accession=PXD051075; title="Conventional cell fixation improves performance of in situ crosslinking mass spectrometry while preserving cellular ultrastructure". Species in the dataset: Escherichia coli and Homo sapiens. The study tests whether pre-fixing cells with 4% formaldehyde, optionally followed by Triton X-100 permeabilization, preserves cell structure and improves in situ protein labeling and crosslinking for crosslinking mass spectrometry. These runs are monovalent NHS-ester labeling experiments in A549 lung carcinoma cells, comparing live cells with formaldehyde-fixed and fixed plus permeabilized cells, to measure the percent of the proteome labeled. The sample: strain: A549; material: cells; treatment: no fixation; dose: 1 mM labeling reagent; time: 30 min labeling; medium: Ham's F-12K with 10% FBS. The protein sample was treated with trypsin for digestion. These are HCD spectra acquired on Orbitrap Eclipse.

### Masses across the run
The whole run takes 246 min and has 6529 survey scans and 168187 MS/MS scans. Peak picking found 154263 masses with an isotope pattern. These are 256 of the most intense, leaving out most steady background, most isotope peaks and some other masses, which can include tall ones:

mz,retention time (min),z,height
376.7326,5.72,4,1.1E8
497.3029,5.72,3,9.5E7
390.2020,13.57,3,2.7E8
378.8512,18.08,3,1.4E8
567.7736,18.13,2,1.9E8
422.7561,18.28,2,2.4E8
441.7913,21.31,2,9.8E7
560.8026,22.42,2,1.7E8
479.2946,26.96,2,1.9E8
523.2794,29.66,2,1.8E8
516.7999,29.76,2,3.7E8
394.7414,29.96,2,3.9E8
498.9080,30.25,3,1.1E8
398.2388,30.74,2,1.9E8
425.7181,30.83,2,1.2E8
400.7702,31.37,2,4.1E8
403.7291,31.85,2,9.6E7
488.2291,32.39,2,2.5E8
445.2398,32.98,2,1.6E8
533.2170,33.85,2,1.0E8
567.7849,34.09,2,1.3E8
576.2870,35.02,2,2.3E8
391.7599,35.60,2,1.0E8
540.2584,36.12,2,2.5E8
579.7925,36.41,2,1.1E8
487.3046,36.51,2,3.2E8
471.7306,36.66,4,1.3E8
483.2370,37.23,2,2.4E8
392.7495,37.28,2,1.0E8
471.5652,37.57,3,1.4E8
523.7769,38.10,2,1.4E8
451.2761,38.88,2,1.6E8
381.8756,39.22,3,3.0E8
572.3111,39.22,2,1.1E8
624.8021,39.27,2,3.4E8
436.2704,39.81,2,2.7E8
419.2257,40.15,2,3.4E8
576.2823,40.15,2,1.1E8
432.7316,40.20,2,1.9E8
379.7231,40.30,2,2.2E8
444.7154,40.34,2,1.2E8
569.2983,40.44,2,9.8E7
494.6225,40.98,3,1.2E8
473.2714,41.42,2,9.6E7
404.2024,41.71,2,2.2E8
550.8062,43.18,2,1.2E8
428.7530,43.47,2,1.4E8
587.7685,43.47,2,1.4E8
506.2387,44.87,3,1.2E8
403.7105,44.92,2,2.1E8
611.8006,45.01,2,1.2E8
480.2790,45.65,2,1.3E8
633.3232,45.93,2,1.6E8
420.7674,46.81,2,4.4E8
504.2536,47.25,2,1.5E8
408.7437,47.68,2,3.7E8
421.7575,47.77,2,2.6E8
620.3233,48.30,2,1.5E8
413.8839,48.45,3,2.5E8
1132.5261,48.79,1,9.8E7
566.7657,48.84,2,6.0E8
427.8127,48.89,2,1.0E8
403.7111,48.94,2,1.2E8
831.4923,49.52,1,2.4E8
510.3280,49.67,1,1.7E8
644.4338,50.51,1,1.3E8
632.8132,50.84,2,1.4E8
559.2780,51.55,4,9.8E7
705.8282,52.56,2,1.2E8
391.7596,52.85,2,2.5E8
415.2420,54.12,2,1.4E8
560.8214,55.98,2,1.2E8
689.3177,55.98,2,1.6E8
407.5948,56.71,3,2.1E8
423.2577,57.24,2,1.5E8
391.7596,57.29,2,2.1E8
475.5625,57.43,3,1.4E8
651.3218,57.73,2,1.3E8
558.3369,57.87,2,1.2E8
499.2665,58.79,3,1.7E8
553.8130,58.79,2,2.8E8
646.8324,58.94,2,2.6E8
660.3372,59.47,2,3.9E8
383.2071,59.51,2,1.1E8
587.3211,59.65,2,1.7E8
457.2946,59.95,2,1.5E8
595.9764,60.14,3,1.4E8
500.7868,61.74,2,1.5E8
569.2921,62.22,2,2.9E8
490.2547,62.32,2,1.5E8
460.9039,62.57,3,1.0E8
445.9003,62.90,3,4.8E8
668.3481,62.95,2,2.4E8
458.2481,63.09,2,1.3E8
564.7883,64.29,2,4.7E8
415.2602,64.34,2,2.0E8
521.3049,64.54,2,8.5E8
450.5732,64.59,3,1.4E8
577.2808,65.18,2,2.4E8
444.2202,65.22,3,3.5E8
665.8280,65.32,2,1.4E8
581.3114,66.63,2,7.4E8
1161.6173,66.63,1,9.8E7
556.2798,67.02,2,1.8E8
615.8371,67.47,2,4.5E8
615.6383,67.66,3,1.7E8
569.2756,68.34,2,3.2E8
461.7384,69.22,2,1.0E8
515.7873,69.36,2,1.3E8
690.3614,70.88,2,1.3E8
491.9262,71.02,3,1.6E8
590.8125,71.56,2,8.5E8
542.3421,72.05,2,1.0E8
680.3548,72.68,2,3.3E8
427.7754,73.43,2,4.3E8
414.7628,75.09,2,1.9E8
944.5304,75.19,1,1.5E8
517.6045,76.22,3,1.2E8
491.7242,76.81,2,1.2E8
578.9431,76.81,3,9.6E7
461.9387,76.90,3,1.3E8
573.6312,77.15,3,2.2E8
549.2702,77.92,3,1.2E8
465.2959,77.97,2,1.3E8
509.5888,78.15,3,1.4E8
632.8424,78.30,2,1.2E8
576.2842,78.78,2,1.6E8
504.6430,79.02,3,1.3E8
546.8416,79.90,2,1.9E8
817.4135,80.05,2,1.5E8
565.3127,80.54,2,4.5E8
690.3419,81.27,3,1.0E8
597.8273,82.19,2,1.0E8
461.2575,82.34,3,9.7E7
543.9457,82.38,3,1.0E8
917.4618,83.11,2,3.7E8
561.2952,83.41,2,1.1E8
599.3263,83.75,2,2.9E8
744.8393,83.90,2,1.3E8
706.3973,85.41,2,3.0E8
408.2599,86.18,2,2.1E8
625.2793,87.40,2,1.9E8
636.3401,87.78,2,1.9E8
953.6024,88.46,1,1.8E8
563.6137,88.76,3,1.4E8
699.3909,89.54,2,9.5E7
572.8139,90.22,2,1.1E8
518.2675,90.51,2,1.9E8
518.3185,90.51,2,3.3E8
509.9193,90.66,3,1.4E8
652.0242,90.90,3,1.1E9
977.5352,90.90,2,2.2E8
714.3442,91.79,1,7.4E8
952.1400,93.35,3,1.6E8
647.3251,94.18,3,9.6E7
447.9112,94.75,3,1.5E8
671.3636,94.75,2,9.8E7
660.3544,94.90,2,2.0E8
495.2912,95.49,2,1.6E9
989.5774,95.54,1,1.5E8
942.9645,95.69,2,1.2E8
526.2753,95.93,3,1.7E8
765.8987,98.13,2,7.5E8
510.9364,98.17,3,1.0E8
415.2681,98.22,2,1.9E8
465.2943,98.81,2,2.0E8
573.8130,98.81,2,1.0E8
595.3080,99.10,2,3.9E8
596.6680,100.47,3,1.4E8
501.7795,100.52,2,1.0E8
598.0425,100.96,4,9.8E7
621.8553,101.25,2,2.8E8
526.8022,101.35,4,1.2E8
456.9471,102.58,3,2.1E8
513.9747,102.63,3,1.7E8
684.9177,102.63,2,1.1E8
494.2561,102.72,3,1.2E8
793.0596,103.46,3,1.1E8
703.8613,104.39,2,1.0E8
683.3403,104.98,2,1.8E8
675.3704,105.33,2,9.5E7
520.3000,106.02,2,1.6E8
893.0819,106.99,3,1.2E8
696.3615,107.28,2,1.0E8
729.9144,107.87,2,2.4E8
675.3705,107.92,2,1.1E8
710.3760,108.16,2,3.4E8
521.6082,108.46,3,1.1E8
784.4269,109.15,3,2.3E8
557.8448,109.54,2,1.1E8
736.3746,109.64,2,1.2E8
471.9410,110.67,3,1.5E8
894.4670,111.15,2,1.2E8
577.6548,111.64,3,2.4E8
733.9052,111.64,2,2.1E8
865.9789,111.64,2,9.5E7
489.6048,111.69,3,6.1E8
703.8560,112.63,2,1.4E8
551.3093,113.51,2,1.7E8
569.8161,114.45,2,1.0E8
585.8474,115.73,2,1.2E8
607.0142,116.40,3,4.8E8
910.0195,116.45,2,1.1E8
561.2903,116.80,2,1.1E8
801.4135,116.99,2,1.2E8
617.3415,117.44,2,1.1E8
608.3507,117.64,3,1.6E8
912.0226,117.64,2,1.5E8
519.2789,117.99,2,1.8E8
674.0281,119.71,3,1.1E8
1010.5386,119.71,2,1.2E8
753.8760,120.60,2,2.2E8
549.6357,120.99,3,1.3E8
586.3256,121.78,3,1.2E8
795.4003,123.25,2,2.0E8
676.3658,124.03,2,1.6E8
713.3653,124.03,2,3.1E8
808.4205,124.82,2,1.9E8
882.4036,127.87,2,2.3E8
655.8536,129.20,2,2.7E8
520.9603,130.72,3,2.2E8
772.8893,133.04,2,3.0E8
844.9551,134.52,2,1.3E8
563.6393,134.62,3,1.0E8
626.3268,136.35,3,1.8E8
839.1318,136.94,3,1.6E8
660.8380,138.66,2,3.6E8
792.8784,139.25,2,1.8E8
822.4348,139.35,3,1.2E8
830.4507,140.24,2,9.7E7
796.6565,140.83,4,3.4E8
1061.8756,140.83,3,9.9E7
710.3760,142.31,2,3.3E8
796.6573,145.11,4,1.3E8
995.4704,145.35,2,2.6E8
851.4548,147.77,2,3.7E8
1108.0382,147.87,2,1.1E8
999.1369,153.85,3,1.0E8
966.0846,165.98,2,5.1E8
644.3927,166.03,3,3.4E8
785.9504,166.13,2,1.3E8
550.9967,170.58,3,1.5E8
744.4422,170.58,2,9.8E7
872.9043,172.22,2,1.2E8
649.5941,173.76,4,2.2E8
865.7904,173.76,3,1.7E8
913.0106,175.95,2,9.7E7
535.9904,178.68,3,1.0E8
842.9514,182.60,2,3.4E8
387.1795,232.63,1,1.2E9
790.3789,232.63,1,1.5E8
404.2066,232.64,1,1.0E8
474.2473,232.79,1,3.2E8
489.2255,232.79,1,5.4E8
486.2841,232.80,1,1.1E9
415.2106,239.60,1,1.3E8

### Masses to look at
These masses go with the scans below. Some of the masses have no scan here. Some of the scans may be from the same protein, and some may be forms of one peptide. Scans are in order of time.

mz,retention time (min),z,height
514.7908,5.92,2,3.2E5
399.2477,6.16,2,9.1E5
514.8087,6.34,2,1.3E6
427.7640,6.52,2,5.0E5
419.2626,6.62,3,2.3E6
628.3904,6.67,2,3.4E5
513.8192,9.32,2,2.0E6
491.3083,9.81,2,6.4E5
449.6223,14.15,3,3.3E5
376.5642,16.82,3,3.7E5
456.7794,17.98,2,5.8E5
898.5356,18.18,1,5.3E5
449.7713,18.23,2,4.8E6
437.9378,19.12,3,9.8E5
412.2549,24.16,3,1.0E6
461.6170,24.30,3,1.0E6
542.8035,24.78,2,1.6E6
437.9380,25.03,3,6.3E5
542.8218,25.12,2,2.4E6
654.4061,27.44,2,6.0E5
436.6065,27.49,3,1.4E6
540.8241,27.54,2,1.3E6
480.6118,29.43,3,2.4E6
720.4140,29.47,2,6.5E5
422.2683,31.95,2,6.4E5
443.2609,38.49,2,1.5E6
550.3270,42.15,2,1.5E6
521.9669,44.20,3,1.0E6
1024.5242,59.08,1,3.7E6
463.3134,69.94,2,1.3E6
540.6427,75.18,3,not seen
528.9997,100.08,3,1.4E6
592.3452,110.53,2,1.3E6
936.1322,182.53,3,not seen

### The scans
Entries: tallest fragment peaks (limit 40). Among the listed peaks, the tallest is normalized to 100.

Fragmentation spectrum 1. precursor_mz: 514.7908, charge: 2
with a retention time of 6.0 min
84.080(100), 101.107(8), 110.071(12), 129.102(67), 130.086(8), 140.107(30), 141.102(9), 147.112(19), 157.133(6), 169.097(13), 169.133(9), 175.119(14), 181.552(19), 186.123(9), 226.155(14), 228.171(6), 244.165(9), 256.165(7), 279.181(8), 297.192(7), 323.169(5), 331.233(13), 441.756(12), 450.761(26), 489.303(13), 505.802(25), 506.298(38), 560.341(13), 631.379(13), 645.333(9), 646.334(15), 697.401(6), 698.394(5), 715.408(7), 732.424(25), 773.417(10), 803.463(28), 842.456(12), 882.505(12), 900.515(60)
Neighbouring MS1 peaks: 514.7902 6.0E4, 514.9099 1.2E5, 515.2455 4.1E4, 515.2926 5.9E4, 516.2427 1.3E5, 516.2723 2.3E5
Likeliest peptide: K[+56.0262]AASGEGKPK (prob. 40%)
From: Histone H1.3 (H1-3, P16402), if the peptide is right
Ions assigned:
ion	m/z
imm. K-NH3	84.080
imm. K	101.107
y1-H2O	129.102
y1-NH3	130.086
y1	147.112
a1	157.133
y2-H2O	226.155
a2	228.171
y2	244.165
b2	256.165
y8	773.417

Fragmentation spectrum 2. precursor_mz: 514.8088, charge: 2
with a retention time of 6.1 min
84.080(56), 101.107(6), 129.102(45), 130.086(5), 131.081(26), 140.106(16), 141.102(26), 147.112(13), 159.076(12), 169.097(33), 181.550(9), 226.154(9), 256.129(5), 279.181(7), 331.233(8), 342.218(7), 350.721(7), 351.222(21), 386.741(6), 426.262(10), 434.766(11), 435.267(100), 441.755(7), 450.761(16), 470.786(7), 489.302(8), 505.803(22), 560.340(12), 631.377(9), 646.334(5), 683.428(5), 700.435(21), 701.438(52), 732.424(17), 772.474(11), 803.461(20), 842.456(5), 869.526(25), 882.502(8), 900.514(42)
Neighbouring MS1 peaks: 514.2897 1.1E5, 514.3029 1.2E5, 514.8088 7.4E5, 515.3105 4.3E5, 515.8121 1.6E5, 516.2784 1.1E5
Likeliest peptide: KPATAAGTK[+56.0262]K (prob. 90%)
From: Histone H1.3 (H1-3, P16402)
Ions assigned:
ion	m/z
imm. K-NH3	84.080
a1	101.107
y1-H2O	129.102
y1-NH3	130.086
y1	147.112
b2	226.154
b3-H2O	279.181
y2	331.233
b9(2+)	441.755
y9(2+)	450.761
y4	489.302
prec-H2O(2+)	505.803
y5	560.340
y6	631.377
y7	732.424
y8	803.461
b9	882.502
y9	900.514

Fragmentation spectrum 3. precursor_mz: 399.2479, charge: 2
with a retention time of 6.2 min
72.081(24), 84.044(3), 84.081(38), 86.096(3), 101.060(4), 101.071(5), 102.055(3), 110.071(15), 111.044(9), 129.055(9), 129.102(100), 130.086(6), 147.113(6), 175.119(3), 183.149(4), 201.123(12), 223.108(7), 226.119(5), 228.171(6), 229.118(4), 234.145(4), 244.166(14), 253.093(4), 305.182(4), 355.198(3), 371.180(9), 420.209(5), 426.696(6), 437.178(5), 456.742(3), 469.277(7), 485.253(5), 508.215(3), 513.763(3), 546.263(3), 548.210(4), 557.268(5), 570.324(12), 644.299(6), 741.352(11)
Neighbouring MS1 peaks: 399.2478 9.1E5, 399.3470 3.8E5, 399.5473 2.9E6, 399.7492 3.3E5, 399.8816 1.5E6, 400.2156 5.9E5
Likeliest peptide: VKTPQPK (prob. 98%)
From: Histone H1.3 (H1-3, P16402)
Ions assigned:
ion	m/z
imm. V	72.081
imm. Q-NH3	84.044
imm. K-NH3	84.081
imm. Q	101.071
y1-H2O	129.102
y1-NH3	130.086
y1	147.113
b2	228.171
y2	244.166
y3-NH3	355.198
y4	469.277
y5	570.324
Probable second peptide in the scan: VKVEPSHDASK/3 at m/z 399.55, with y2 234.145, y3 305.182, y4 420.209, y5 557.268, y6 644.299, y7 741.352

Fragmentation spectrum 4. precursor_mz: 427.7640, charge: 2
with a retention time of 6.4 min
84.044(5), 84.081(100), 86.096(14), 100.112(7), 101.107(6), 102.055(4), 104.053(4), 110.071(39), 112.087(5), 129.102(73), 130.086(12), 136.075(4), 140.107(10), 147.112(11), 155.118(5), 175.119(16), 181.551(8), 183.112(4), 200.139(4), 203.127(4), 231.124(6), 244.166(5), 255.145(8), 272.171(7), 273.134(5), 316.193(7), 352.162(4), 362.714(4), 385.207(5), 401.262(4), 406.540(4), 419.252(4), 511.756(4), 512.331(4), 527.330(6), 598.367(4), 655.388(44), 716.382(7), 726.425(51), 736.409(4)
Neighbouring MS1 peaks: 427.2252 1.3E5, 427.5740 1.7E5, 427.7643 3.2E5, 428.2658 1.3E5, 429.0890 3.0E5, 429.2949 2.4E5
Likeliest peptide: KAGAAK[+56.0262]PR (prob. 90%)
From: Histone H1.3 (H1-3, P16402)
Ions assigned:
ion	m/z
imm. K-NH3	84.081
a1	101.107
imm. R-NH3	112.087
y1	175.119
b2-NH3	183.112
b2	200.139
y2-NH3	255.145
y2	272.171
prec-NH3(2+)	419.252
y4	527.330
y5	598.367
y6	655.388
y7	726.425

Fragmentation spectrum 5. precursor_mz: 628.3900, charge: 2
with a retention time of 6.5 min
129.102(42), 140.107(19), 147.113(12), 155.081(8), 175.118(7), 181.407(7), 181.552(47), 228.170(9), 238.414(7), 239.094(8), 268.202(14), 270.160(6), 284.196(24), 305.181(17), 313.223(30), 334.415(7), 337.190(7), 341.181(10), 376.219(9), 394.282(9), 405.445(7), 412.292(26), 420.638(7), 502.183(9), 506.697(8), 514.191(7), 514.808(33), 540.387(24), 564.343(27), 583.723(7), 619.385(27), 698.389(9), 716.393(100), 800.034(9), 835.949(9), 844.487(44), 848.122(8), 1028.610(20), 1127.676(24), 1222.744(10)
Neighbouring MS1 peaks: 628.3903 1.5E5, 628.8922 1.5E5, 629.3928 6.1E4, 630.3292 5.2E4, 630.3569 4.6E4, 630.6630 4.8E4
Likeliest peptide: KVK[+56.0262]KPATAAGTK (prob. 90%)
From: Histone H1.3 (H1-3, P16402)
Ions assigned:
ion	m/z
y1-H2O	129.102
y1	147.113
b2	228.170
internal VK[+56.0262]	284.196
y3	305.181
internal K[+56.0262]K	313.223
internal PATA	341.181
y4	376.219
b3-H2O	394.282
b3	412.292
y10(2+)	514.808
b4	540.387
y11(2+)	564.343
prec-H2O(2+)	619.385
y8-H2O	698.389
y8	716.393
y9	844.487
y10	1028.610
y11	1127.676

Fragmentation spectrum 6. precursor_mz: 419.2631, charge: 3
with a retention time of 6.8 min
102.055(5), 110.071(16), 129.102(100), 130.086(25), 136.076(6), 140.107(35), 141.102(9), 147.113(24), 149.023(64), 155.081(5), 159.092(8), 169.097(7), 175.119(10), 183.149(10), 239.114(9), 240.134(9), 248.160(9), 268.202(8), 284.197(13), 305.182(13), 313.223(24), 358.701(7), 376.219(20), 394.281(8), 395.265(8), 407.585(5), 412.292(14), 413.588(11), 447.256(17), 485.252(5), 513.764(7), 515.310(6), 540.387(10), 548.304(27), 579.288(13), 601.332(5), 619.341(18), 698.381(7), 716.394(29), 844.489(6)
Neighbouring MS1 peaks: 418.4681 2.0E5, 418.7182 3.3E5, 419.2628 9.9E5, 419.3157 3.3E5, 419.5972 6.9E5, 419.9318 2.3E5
Same neutral mass as scan 5, in a different charge state and at about the same time. A modification may sit on another residue here, which would move the fragments between the two sites. Recurring here: that scan's b3, b4, y1, y3, y4, y8 and y9.
Likeliest peptide: K[+56.0262]VKKPATAAGTK (prob. 75%); or KVK[+56.0262]KPATAAGTK (prob. 10%)
Localization is not certain.
From: Histone H1.3 (H1-3, P16402)
Ions assigned (first sequence):
ion	m/z
y1-H2O	129.102
y1-NH3	130.086
internal PA-CO	141.102
y1	147.113
internal PA	169.097
y2	248.160
b2	284.197
y3	305.182
y8(2+)	358.701
y4	376.219
b3-H2O	394.281
b3-NH3	395.265
b3	412.292
prec-NH3(3+)	413.588
y5	447.256
b4	540.387
y6	548.304
y7-H2O	601.332
y7	619.341
y8-H2O	698.381
y8	716.394
y9	844.489

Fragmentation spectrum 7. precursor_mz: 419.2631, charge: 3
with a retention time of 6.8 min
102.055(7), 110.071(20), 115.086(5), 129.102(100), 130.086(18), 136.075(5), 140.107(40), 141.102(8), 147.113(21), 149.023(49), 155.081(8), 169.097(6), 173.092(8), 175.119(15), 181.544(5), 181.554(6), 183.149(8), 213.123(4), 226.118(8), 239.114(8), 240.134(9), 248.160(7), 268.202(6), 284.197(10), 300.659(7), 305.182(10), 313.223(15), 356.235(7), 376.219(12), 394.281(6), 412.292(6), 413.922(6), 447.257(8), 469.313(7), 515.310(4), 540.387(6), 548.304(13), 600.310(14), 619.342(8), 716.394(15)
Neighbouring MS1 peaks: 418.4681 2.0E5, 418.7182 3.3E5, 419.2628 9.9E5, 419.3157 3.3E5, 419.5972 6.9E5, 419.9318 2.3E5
Same neutral mass as scan 5, in a different charge state and at about the same time. A modification may sit on another residue here, which would move the fragments between the two sites. Shared peaks include scan 5's b3, b4, y1, y3, y4 and y8.
Likeliest peptide: K[+56.0262]VKKPATAAGTK (prob. 80%); or KVK[+56.0262]KPATAAGTK (prob. 10%)
Localization is not certain.
From: Histone H1.3 (H1-3, P16402)
Ions assigned (first sequence):
ion	m/z
y1-H2O	129.102
y1-NH3	130.086
y1	147.113
y2	248.160
b2	284.197
y3	305.182
y4	376.219
b3-H2O	394.281
b3	412.292
y5	447.257
b4	540.387
y6	548.304
y7	619.342
y8	716.394

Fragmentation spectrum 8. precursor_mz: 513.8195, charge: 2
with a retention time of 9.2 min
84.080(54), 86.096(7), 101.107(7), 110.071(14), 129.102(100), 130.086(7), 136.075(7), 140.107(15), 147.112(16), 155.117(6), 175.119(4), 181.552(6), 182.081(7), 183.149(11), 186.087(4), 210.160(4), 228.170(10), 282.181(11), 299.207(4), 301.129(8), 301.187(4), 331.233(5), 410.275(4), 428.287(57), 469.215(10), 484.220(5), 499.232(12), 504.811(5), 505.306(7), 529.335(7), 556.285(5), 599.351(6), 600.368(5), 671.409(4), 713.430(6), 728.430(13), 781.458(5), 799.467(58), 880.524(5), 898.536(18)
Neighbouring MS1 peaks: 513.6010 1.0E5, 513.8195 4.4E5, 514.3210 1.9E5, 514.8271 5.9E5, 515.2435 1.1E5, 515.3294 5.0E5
Likeliest peptide: KVAGAATPK[+56.0262]K (prob. 90%)
From: Histone H1.3 (H1-3, P16402)
Ions assigned:
ion	m/z
imm. K-NH3	84.080
a1	101.107
y1-H2O	129.102
y1-NH3	130.086
y1	147.112
b2-H2O	210.160
b2	228.170
b3-NH3	282.181
b3	299.207
y2	331.233
y3-H2O	410.275
y3	428.287
prec-H2O(2+)	504.811
prec-NH3(2+)	505.306
y4	529.335
b7	599.351
y5	600.368
y6	671.409
y7	728.430
y8-H2O	781.458
y8	799.467
b9	880.524
y9	898.536

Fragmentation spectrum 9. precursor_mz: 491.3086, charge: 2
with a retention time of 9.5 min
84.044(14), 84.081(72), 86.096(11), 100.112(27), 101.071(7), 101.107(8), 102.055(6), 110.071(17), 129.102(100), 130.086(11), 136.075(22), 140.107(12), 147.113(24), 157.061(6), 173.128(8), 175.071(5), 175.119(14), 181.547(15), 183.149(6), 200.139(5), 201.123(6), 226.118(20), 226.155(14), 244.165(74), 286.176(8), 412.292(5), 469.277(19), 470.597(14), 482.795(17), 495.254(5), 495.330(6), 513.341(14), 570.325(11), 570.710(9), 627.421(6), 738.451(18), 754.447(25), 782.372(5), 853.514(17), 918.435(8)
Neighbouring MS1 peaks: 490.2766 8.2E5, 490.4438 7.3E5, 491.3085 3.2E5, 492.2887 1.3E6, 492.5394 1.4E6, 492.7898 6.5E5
Compared with scan 3, the neutral mass is about 184.12 Da heavier. Recurring here: scan 3's y1, y2, y4 and y5. Moved by the same mass: scan 3's b2 to 412.292 (b3 here).
Likeliest peptide: KVK[+56.0262]TPQPK (prob. 90%)
From: Histone H1.3 (H1-3, P16402)
Ions assigned:
ion	m/z
imm. Q-NH3	84.044
imm. K-NH3	84.081
imm. Q	101.071
a1	101.107
y1-H2O	129.102
y1-NH3	130.086
y1	147.113
y2-H2O	226.155
y2	244.165
b3	412.292
y4	469.277
prec-NH3(2+)	482.795
b4-H2O	495.330
b4	513.341
y5	570.325
b6	738.451
y6	754.447
y7	853.514

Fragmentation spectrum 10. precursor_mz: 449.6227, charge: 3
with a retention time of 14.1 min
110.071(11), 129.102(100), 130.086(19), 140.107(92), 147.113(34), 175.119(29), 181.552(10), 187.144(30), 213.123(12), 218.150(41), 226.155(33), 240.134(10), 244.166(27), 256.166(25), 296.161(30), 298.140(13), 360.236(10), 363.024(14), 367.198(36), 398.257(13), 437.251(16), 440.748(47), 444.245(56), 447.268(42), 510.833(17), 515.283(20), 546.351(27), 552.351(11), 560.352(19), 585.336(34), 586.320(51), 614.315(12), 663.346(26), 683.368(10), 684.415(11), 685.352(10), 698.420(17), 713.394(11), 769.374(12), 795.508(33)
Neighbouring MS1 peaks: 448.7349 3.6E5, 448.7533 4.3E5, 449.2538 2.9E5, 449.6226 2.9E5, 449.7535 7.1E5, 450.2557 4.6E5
Likeliest peptide: AK[+56.0262]APKPK[+56.0262]AAKPK (prob. 20%); or AK[+56.0262]APKPKAAK[+56.0262]PK (prob. 15%)
Localization is not certain.
From: Histone H1.3 (H1-3, P16402), if the peptide is right
Ions assigned (first sequence):
ion	m/z
y1-H2O	129.102
y1-NH3	130.086
y1	147.113
y2-H2O	226.155
y2	244.166
b2	256.166
y7(2+)	398.257
y9(2+)	510.833
y10(2+)	546.351
b5	552.351
y7	795.508

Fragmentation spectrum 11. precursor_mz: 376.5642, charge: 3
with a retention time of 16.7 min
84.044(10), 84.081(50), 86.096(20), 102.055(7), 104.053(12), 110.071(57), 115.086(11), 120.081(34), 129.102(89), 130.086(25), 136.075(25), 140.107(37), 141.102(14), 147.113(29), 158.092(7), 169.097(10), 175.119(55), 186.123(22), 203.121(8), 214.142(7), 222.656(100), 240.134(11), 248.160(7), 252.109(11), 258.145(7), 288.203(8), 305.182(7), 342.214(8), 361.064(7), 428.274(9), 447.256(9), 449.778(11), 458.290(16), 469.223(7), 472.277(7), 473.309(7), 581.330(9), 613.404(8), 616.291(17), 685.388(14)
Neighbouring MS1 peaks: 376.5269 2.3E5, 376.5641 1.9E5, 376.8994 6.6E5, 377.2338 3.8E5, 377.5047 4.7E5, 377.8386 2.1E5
Likeliest peptide: VK[+56.0262]KPATAAGTK (prob. 20%); or VKK[+56.0262]PATAAGTK (prob. 15%)
Localization is not certain.
From: Histone H1.3 (H1-3, P16402), if the peptide is right
Ions assigned (first sequence):
ion	m/z
imm. K-NH3	84.081
y1-H2O	129.102
y1-NH3	130.086
y1	147.113
y2	248.160
y3	305.182
y5	447.256

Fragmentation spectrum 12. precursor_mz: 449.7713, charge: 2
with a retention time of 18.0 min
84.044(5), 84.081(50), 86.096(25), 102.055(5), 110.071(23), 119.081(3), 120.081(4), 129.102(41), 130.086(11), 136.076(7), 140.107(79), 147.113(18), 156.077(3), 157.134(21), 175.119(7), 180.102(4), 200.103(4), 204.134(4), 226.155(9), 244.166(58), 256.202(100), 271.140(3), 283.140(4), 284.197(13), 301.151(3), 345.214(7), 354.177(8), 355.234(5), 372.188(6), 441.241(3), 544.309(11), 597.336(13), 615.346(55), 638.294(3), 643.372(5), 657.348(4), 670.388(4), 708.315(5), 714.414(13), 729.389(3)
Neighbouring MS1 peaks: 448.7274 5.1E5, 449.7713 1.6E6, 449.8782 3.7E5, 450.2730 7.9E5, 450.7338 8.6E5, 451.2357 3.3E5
Likeliest peptide: K[+56.0262]VAGAATPK (prob. 90%)
From: Histone H1.3 (H1-3, P16402)
Ions assigned:
ion	m/z
imm. K-NH3	84.081
y1-H2O	129.102
y1-NH3	130.086
y1	147.113
a1	157.134
internal AGA	200.103
y2-H2O	226.155
y2	244.166
a2	256.202
internal AGAA	271.140
b2	284.197
internal GAAT	301.151
y3	345.214
b3	355.234
y6	544.309
y7-H2O	597.336
y7	615.346
y8	714.414

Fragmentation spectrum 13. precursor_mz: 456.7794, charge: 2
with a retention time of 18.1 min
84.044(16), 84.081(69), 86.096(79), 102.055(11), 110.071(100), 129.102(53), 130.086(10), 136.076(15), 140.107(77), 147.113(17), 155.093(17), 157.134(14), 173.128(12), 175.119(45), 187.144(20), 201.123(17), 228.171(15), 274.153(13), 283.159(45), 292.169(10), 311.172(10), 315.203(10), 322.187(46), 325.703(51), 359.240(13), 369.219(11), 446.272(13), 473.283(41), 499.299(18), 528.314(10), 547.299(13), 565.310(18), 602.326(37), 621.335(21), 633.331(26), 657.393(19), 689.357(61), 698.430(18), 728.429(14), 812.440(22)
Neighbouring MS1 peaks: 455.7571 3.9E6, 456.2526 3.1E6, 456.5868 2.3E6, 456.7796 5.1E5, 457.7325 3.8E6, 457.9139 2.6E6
Likeliest peptide: K[+56.0262]AAK[+56.0262]SPAK (prob. 40%)
From: Histone H1.3 (H1-3, P16402), if the peptide is right
Ions assigned:
ion	m/z
imm. K-NH3	84.081
y1-H2O	129.102
y1-NH3	130.086
y1	147.113
a1	157.134
y2-NH3	201.123
a2	228.171
y3	315.203
y6	657.393
y7	728.429

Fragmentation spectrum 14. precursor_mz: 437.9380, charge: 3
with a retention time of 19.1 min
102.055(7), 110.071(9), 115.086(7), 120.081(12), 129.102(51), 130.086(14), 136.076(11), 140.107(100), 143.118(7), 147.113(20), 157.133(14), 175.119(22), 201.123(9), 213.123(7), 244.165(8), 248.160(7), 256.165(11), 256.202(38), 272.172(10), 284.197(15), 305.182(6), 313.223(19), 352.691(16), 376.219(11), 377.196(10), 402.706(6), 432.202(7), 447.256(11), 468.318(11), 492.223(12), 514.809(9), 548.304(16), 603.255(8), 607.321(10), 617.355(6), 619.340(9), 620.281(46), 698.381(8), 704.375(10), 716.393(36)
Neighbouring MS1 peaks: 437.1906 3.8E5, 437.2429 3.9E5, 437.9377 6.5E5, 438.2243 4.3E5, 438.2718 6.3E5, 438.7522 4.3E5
Compared with scan 5, this peptide measures about 56.03 Da heavier. The peaks in common include scan 5's y1, y3, y4, y8 and y10(2+). Moved by the same mass: that scan's b2 to 284.197, b3 to 468.318.
Likeliest peptide: K[+56.0262]VK[+56.0262]KPATAAGTK (prob. 65%); or [+56.0262]-KVK[+56.0262]KPATAAGTK (prob. 15%); or K[+56.0262]VKK[+56.0262]PATAAGTK (prob. 10%)
Localization is not certain.
From: Histone H1.3 (H1-3, P16402)
Ions assigned (first sequence):
ion	m/z
y1-H2O	129.102
y1-NH3	130.086
y1	147.113
a1	157.133
y2	248.160
a2	256.202
b2	284.197
y3	305.182
y4	376.219
y5	447.256
b3	468.318
y10(2+)	514.809
y6	548.304
y7	619.340
y8-H2O	698.381
y8	716.393

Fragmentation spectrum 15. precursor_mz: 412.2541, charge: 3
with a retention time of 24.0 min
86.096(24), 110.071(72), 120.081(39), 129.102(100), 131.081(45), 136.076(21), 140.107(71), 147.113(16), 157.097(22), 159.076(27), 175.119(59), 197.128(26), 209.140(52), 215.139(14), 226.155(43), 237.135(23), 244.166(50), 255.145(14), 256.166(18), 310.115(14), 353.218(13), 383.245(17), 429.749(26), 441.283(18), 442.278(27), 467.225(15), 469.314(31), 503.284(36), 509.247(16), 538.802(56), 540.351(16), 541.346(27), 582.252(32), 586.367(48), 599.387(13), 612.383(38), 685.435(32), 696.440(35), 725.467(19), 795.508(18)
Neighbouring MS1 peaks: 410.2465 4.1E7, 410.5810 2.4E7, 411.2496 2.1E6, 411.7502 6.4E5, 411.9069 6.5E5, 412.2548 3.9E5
Likeliest peptide: SPAK[+56.0262]AK[+56.0262]APKPK (prob. 35%)
From: Histone H1.3 (H1-3, P16402), if the peptide is right
Ions assigned:
ion	m/z
y1-H2O	129.102
y1	147.113
a2	157.097
y2-H2O	226.155
y2	244.166
y10(3+)	383.245
y4	469.314
y5	540.351
y7	795.508

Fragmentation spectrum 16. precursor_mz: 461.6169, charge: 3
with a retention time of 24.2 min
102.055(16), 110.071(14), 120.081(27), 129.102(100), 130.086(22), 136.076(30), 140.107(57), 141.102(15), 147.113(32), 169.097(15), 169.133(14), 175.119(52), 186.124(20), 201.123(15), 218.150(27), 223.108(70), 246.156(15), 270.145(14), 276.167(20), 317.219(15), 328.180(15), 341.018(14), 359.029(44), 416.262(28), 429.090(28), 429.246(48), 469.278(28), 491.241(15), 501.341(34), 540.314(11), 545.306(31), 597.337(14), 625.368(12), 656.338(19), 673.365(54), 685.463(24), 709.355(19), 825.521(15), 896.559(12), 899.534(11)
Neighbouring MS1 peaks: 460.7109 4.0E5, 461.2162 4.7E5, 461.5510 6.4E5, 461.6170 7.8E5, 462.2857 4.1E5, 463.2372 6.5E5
Likeliest peptide: KPATAAGTK[+56.0262]K[+56.0262]VAK (prob. 90%)
From: Histone H1.3 (H1-3, P16402)
Ions assigned:
ion	m/z
y1-H2O	129.102
y1-NH3	130.086
y1	147.113
y2-NH3	201.123
y2	218.150
internal PAT	270.145
y3	317.219
b5	469.278
y4	501.341
b6	540.314
b7	597.337
y5	685.463
y7-H2O	825.521
y8-H2O	896.559

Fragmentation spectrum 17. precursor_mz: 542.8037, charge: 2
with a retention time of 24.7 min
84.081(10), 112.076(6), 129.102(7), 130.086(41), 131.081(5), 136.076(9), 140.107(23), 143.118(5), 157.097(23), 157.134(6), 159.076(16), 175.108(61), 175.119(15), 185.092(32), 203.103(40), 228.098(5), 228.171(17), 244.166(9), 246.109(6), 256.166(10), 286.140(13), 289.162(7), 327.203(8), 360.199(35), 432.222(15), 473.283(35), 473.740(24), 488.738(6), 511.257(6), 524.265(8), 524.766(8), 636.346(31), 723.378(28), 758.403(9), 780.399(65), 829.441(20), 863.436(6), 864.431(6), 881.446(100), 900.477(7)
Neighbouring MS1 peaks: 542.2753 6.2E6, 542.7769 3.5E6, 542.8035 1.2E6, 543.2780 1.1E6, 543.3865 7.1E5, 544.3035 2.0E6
Likeliest peptide: K[+56.0262]AASGEGK[+56.0262]PK (prob. 40%)
From: Histone H1.3 (H1-3, P16402), if the peptide is right
Ions assigned:
ion	m/z
imm. K-NH3	84.081
y1-H2O	129.102
y1-NH3	130.086
a1	157.134
a2	228.171
y2	244.166
b2	256.166
b3	327.203
y7	758.403
y8	829.441
y9	900.477

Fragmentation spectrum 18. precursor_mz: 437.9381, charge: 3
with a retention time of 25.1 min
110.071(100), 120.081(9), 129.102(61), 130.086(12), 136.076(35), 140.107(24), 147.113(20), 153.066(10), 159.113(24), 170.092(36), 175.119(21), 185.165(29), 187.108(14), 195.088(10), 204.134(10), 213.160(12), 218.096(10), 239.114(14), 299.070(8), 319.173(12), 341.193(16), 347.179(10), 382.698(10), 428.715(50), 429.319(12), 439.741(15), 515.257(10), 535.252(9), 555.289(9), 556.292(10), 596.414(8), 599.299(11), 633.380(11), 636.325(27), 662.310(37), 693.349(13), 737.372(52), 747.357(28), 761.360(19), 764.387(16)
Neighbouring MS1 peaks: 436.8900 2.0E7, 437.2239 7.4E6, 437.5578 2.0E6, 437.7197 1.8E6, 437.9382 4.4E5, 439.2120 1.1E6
Likeliest peptide: K[+56.0262]VKK[+56.0262]PATAAGTK (prob. 20%); or K[+56.0262]VK[+56.0262]KPATAAGTK (prob. 15%)
Localization is not certain.
From: Histone H1.3 (H1-3, P16402), if the peptide is right
Ions assigned (first sequence):
ion	m/z
y1-H2O	129.102
y1-NH3	130.086
y1	147.113
b4	596.414

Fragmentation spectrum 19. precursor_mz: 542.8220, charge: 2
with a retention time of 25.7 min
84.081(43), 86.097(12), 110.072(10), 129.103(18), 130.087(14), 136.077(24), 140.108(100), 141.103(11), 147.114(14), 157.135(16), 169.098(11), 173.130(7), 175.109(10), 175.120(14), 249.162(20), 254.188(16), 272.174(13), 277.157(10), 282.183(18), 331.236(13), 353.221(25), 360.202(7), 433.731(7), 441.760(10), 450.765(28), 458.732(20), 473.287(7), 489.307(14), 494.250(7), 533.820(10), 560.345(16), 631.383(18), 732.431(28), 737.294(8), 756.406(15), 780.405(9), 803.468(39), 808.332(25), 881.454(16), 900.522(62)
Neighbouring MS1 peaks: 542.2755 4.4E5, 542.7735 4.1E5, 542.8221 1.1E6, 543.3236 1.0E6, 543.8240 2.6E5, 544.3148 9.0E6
Compared with scan 2, this peptide measures about 56.03 Da heavier. Shared peaks include scan 2's y2, y4, y5, y6, y7, y8, y9 and y9(2+). Shifted by that mass: scan 2's b2 to 282.183.
Likeliest peptide: K[+56.0262]PATAAGTK[+56.0262]K (prob. 90%)
From: Histone H1.3 (H1-3, P16402)
Ions assigned:
ion	m/z
imm. K-NH3	84.081
y1-H2O	129.103
y1-NH3	130.087
internal PA-CO	141.103
y1	147.114
a1	157.135
internal PA	169.098
a2	254.188
b2	282.183
y2	331.236
b3	353.221
y9-H2O(2+)	441.760
y9(2+)	450.765
y4	489.307
prec-H2O(2+)	533.820
y5	560.345
y6	631.383
y7	732.431
y8	803.468
y9	900.522

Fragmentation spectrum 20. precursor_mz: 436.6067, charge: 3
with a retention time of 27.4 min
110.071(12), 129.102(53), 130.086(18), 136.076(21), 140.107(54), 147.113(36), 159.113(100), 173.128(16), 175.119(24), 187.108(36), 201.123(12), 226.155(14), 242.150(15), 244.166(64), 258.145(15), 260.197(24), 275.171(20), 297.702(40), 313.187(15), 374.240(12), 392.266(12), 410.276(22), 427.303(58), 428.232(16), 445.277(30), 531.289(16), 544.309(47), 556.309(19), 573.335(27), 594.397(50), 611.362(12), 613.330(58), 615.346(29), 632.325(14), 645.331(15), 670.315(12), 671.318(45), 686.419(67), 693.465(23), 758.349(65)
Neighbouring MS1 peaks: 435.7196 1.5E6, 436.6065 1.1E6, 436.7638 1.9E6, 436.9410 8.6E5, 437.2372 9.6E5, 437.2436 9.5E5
Relative to scan 12, the neutral mass is about 409.27 Da heavier. The peaks in common include scan 12's y1, y2, y6 and y7. Moved by the same mass: that scan's b2 to 693.465 (b5 here).
Likeliest peptide: K[+56.0262]PKK[+56.0262]VAGAATPK (prob. 70%); or KPK[+56.0262]K[+56.0262]VAGAATPK (prob. 15%)
Localization is not certain.
From: Histone H1.3 (H1-3, P16402)
Ions assigned (first sequence):
ion	m/z
y1-H2O	129.102
y1-NH3	130.086
y1	147.113
y2-H2O	226.155
y2	244.166
b4(2+)	297.702
b6-NH3(2+)	374.240
b3-H2O	392.266
b3	410.276
y6	544.309
b4	594.397
y7	615.346
b5	693.465

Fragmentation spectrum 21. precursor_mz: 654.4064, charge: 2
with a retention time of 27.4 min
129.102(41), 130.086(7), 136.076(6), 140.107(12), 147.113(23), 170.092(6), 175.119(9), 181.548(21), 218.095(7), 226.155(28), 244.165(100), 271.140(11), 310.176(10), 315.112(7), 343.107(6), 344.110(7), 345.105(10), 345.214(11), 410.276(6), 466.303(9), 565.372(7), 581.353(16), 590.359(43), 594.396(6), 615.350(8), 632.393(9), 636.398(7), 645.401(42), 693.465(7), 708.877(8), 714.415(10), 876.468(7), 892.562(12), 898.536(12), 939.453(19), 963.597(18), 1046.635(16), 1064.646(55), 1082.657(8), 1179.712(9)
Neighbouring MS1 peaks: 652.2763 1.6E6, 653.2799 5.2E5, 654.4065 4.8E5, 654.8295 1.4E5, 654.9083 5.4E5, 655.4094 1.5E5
Against scan 12, the neutral mass is about 409.27 Da heavier. Recurring here: scan 12's y1, y2, y3, y7 and y8. Moved by the same mass: that scan's b2 to 693.465 (b5 here).
Likeliest peptide: KPK[+56.0262]K[+56.0262]VAGAATPK (prob. 90%)
From: Histone H1.3 (H1-3, P16402)
Ions assigned:
ion	m/z
y1-H2O	129.102
y1-NH3	130.086
y1	147.113
b2	226.155
y2	244.165
internal AGAA	271.140
y3	345.214
b3	410.276
internal PK[+56.0262]K[+56.0262]	466.303
internal PK[+56.0262]K[+56.0262]V	565.372
b11(2+)	581.353
y11(2+)	590.359
b4	594.396
y7	615.350
prec-H2O(2+)	645.401
b5	693.465
y8	714.415
b8	892.562
y9	898.536
b9	963.597
b10-H2O	1046.635
b10	1064.646
y10	1082.657
y11	1179.712

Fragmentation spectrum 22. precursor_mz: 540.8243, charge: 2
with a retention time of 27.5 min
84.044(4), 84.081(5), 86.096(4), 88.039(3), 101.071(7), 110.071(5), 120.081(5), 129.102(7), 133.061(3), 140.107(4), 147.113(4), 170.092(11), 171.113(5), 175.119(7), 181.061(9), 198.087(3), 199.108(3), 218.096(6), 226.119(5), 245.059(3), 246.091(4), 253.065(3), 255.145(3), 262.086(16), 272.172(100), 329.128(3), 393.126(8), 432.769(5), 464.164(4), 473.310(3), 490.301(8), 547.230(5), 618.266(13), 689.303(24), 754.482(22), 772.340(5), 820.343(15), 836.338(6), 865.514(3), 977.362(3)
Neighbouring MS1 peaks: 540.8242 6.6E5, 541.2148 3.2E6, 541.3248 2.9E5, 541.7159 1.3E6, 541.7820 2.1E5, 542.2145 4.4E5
Likeliest peptide: TPQPK[+56.0262]K[+56.0262]AAK (prob. 40%)
From: Histone H1.3 (H1-3, P16402), if the peptide is right
Ions assigned:
ion	m/z
imm. Q-NH3	84.044
imm. K-NH3	84.081
imm. Q	101.071
y1-H2O	129.102
y1	147.113
a2	171.113
b2	199.108
y4	473.310
y8(2+)	490.301
y6	754.482
y7-NH3	865.514

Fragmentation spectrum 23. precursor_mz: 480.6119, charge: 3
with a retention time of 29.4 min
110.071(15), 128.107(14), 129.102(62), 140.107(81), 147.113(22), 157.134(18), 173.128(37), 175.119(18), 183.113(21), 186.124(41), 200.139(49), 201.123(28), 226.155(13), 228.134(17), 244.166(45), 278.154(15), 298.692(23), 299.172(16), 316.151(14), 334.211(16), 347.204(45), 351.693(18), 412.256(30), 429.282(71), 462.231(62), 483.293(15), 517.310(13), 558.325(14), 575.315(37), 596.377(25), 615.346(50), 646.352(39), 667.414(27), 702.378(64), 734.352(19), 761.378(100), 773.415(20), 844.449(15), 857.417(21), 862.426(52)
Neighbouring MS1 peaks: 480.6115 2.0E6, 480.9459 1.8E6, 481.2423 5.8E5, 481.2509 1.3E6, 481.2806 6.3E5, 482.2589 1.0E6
Likeliest peptide: LNK[+56.0262]K[+56.0262]AASGEGKPK (prob. 85%)
From: Histone H1.3 (H1-3, P16402)
Ions assigned:
ion	m/z
y1-H2O	129.102
y1	147.113
internal GK	186.124
a2	200.139
y2-H2O	226.155
b2	228.134
y2	244.166
b4(2+)	298.692
y6-H2O(2+)	299.172
b5(2+)	334.211
y7(2+)	351.693
b3	412.256
y4	429.282
internal NK[+56.0262]K[+56.0262]	483.293
y5	558.325
b4	596.377
y6	615.346
b5	667.414
y7	702.378
y8	773.415
y9	844.449

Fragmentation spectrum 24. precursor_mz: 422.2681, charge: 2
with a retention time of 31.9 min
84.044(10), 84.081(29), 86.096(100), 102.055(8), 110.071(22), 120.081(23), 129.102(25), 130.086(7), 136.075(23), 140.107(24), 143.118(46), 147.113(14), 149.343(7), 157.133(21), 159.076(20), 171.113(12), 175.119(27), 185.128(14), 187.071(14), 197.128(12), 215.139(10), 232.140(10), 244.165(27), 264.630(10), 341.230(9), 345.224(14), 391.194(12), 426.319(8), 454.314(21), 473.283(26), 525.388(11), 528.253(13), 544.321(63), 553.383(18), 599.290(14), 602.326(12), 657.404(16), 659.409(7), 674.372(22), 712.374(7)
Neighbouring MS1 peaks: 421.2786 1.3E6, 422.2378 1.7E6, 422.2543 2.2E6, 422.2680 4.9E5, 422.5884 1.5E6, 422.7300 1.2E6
Likeliest peptide: ALAVASK[+56.0262]K (prob. 25%)
From: Myosin-10 (MYH10, P35580), if the peptide is right
Ions assigned:
ion	m/z
imm. K-NH3	84.081
imm. L/I	86.096
y1-H2O	129.102
y1-NH3	130.086
y1	147.113
a2	157.133
b2	185.128
y6	659.409

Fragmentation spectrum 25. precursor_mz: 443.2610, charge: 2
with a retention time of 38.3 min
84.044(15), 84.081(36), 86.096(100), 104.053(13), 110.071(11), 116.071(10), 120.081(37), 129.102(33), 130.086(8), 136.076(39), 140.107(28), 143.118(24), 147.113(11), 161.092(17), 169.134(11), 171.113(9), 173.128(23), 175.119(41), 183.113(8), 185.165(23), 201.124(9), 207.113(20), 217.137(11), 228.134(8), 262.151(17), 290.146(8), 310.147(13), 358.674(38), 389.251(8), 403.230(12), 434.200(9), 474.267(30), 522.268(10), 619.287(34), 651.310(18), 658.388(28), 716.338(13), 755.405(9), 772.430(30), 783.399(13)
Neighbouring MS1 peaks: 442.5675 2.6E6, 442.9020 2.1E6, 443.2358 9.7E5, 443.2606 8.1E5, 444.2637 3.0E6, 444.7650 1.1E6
Likeliest peptide: INK[+56.0262]ALDR (prob. 90%)
From: Myosin-10 (MYH10, P35580)
Ions assigned:
ion	m/z
imm. L/I	86.096
y1	175.119
b2	228.134
y2	290.146
y3	403.230
y4	474.267
y5	658.388
y6-NH3	755.405
y6	772.430

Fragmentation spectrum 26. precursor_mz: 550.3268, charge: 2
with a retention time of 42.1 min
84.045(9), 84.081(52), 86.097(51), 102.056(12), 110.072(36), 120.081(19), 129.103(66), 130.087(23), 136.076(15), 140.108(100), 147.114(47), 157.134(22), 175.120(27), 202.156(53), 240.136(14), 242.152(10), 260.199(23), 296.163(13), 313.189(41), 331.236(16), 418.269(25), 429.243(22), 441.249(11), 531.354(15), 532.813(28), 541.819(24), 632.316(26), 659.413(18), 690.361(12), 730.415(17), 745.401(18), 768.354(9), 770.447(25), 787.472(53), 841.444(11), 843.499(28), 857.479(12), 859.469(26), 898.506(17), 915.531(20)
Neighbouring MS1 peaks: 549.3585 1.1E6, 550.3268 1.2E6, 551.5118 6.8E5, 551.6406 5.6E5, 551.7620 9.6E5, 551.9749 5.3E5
Likeliest peptide: K[+56.0262]QQQLSALK (prob. 85%)
From: Myosin-10 (MYH10, P35580)
Ions assigned:
ion	m/z
imm. Q-NH3	84.045
imm. K-NH3	84.081
imm. L/I	86.097
y1-H2O	129.103
y1-NH3	130.087
y1	147.114
a1	157.134
internal QL	242.152
y2	260.199
b2-NH3	296.163
b2	313.189
y3	331.236
y4	418.269
b3	441.249
y5	531.354
prec-NH3(2+)	541.819
y6	659.413
y7-NH3	770.447
y7	787.472
y8-NH3	898.506
y8	915.531

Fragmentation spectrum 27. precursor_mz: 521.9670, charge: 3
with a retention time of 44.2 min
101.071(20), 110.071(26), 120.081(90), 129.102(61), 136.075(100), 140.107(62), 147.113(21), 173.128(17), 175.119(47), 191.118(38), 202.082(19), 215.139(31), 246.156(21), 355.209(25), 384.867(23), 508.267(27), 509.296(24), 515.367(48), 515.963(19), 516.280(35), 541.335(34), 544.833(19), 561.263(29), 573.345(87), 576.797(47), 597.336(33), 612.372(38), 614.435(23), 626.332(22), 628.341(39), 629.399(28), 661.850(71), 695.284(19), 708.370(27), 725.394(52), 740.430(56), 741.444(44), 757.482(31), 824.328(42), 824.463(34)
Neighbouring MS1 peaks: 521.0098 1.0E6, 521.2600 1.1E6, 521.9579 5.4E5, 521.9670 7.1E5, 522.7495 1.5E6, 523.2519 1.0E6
Likeliest peptide: K[+56.0262]KLDAQVQELHAK (prob. 65%); or KK[+56.0262]LDAQVQELHAK (prob. 25%)
Localization is not certain.
From: Myosin-10 (MYH10, P35580)
Ions assigned (first sequence):
ion	m/z
imm. Q	101.071
imm. H	110.071
y1-H2O	129.102
y1	147.113
y3	355.209
prec-H2O(3+)	515.963
b4	541.335
y5	597.336
b5	612.372
y11(2+)	626.332
y6-NH3	708.370
y6	725.394
b6	740.430
y7	824.463

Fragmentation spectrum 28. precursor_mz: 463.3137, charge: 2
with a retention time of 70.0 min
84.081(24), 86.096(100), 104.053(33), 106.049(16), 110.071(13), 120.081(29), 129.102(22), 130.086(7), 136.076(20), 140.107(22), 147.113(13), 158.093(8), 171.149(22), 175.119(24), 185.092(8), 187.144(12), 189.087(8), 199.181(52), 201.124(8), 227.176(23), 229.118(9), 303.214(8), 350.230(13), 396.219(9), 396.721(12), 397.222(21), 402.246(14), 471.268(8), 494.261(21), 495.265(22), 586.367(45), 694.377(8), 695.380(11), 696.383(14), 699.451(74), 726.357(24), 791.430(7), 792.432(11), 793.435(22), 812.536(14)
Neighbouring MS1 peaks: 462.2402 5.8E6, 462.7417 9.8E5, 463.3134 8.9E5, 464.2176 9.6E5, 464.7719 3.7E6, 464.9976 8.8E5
Likeliest peptide: LLIK[+56.0262]QVR (prob. 90%)
From: Myosin-10 (MYH10, P35580)
Ions assigned:
ion	m/z
imm. L/I	86.096
y1-NH3	158.093
y1	175.119
a2	199.181
b2	227.176
y5(2+)	350.230
y3	402.246
y4	586.367
y5	699.451
y6	812.536

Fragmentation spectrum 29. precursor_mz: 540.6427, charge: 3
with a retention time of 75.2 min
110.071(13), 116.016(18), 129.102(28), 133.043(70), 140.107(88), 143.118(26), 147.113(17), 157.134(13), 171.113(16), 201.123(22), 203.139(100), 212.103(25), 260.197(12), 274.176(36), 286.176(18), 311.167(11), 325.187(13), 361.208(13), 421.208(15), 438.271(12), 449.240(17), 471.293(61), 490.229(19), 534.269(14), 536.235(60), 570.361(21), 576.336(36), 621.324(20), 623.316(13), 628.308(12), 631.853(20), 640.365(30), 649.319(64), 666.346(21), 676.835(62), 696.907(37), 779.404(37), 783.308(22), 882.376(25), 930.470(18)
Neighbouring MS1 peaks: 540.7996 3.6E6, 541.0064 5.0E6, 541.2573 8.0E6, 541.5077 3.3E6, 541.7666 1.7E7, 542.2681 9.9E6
Likeliest peptide: unidentified

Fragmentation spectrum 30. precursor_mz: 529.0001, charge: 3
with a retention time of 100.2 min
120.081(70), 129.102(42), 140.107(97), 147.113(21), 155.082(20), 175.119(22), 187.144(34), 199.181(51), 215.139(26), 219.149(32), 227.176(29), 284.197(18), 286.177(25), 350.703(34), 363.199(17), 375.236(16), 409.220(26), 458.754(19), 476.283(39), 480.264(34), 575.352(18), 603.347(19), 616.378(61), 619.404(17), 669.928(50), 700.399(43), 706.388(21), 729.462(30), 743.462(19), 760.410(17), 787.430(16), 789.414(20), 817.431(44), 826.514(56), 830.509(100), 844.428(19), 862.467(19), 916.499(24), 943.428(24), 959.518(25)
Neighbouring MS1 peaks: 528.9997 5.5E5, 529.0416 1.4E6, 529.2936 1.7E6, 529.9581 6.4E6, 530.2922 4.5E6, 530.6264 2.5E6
Likeliest peptide: unassigned

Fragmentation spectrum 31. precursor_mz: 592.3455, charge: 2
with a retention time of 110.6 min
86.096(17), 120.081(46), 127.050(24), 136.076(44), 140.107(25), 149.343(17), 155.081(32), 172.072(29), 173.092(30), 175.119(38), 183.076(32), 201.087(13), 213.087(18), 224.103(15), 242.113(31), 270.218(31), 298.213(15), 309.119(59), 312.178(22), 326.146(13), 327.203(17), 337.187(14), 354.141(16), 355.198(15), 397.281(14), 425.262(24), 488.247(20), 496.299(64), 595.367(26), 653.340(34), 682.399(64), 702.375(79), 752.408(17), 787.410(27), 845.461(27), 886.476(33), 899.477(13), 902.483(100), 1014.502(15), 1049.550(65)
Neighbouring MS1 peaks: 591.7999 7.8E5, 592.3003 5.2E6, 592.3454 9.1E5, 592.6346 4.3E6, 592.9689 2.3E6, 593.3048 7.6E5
Likeliest peptide: K[+56.0262]LVWIPSER (prob. 65%)
From: Myosin-10 (MYH10, P35580), if the peptide is right
Ions assigned:
ion	m/z
imm. L/I	86.096
y1	175.119
a2	270.218
b2	298.213
b3	397.281
y4	488.247
y6	787.410
y7	886.476

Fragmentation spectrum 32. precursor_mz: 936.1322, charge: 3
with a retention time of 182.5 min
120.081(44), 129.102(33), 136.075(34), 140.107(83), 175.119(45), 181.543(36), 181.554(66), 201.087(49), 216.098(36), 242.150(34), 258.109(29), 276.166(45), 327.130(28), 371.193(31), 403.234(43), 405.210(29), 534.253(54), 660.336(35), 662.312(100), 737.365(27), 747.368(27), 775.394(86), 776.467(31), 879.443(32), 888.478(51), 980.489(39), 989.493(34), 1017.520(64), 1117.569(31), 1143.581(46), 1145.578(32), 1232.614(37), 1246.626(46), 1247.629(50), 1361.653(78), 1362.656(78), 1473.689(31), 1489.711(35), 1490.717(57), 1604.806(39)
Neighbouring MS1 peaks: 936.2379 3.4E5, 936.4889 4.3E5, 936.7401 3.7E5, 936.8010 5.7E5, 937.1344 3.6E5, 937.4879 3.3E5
Likeliest peptide: FAK[+56.0262]DAASLESQLQDTQELLQEETR (prob. 90%)
From: Myosin-10 (MYH10, P35580)
Ions assigned:
ion	m/z
imm. F	120.081
y1	175.119
internal SQ	216.098
internal QL	242.150
internal QE	258.109
y2	276.166
internal AK[+56.0262]D	371.193
b3	403.234
y3	405.210
y4	534.253
b6	660.336
y5	662.312
b7	747.368
y6	775.394
y7	888.478
b9	989.493
y8	1017.520
y9	1145.578
y10	1246.626
y10 13C	1247.629
y11	1361.653
y11 13C	1362.656
y12	1489.711
y12 13C	1490.717

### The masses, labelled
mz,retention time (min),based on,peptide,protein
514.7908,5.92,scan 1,K[+56.0262]AASGEGKPK (only a guess),"H1-3, if the peptide is right"
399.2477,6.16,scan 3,VKTPQPK,H1-3
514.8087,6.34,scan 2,KPATAAGTK[+56.0262]K,H1-3
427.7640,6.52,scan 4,KAGAAK[+56.0262]PR,H1-3
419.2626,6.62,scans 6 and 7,K[+56.0262]VKKPATAAGTK (site uncertain),H1-3
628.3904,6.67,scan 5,KVK[+56.0262]KPATAAGTK,H1-3
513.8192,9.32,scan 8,KVAGAATPK[+56.0262]K,H1-3
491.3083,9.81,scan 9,KVK[+56.0262]TPQPK,H1-3
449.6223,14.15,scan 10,AK[+56.0262]APKPK[+56.0262]AAKPK (only a guess),"H1-3, if the peptide is right"
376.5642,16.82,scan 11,VK[+56.0262]KPATAAGTK (only a guess),"H1-3, if the peptide is right"
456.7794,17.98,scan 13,K[+56.0262]AAK[+56.0262]SPAK (only a guess),"H1-3, if the peptide is right"
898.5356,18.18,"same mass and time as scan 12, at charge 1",K[+56.0262]VAGAATPK,H1-3
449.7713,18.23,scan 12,K[+56.0262]VAGAATPK,H1-3
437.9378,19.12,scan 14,K[+56.0262]VK[+56.0262]KPATAAGTK (site uncertain),H1-3
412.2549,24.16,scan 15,SPAK[+56.0262]AK[+56.0262]APKPK (only a guess),"H1-3, if the peptide is right"
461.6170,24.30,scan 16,KPATAAGTK[+56.0262]K[+56.0262]VAK,H1-3
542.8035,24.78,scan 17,K[+56.0262]AASGEGK[+56.0262]PK (only a guess),"H1-3, if the peptide is right"
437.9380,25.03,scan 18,K[+56.0262]VKK[+56.0262]PATAAGTK (only a guess),"H1-3, if the peptide is right"
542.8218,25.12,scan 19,K[+56.0262]PATAAGTK[+56.0262]K,H1-3
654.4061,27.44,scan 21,KPK[+56.0262]K[+56.0262]VAGAATPK,H1-3
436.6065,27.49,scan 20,K[+56.0262]PKK[+56.0262]VAGAATPK (site uncertain),H1-3
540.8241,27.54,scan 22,TPQPK[+56.0262]K[+56.0262]AAK (only a guess),"H1-3, if the peptide is right"
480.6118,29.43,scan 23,LNK[+56.0262]K[+56.0262]AASGEGKPK,H1-3
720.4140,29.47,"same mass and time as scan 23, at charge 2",LNK[+56.0262]K[+56.0262]AASGEGKPK,H1-3
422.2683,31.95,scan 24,ALAVASK[+56.0262]K (only a guess),"MYH10, if the peptide is right"
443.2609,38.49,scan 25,INK[+56.0262]ALDR,MYH10
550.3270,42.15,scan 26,K[+56.0262]QQQLSALK,MYH10
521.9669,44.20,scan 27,K[+56.0262]KLDAQVQELHAK (site uncertain),MYH10
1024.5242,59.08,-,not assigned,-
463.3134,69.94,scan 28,LLIK[+56.0262]QVR,MYH10
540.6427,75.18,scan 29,not assigned,-
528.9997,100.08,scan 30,not assigned,-
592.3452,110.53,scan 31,K[+56.0262]LVWIPSER (uncertain),"MYH10, if the peptide is right"
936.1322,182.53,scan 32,FAK[+56.0262]DAASLESQLQDTQELLQEETR,MYH10

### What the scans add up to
- Scans 2, 3, 4, 5, 6, 7, 8, 9, 12, 14, 16, 19, 20, 21 and 23: 10 peptides of Histone H1.3 (H1-3, P16402). These scans cover residues 108-120, 123-130, 138-150, 158-173 and 177-184 of its 221 residues. Scans 1, 10, 11, 13, 15, 17, 18 and 22 may belong here too.
- Scans 25, 26, 27, 28 and 32: 5 peptides of Myosin-10 (MYH10, P35580). These scans cover residues 440-446, 809-817, 1255-1267, 1306-1329 and 1593-1599 of its 1976 residues. Scans 24 and 31 may belong here too.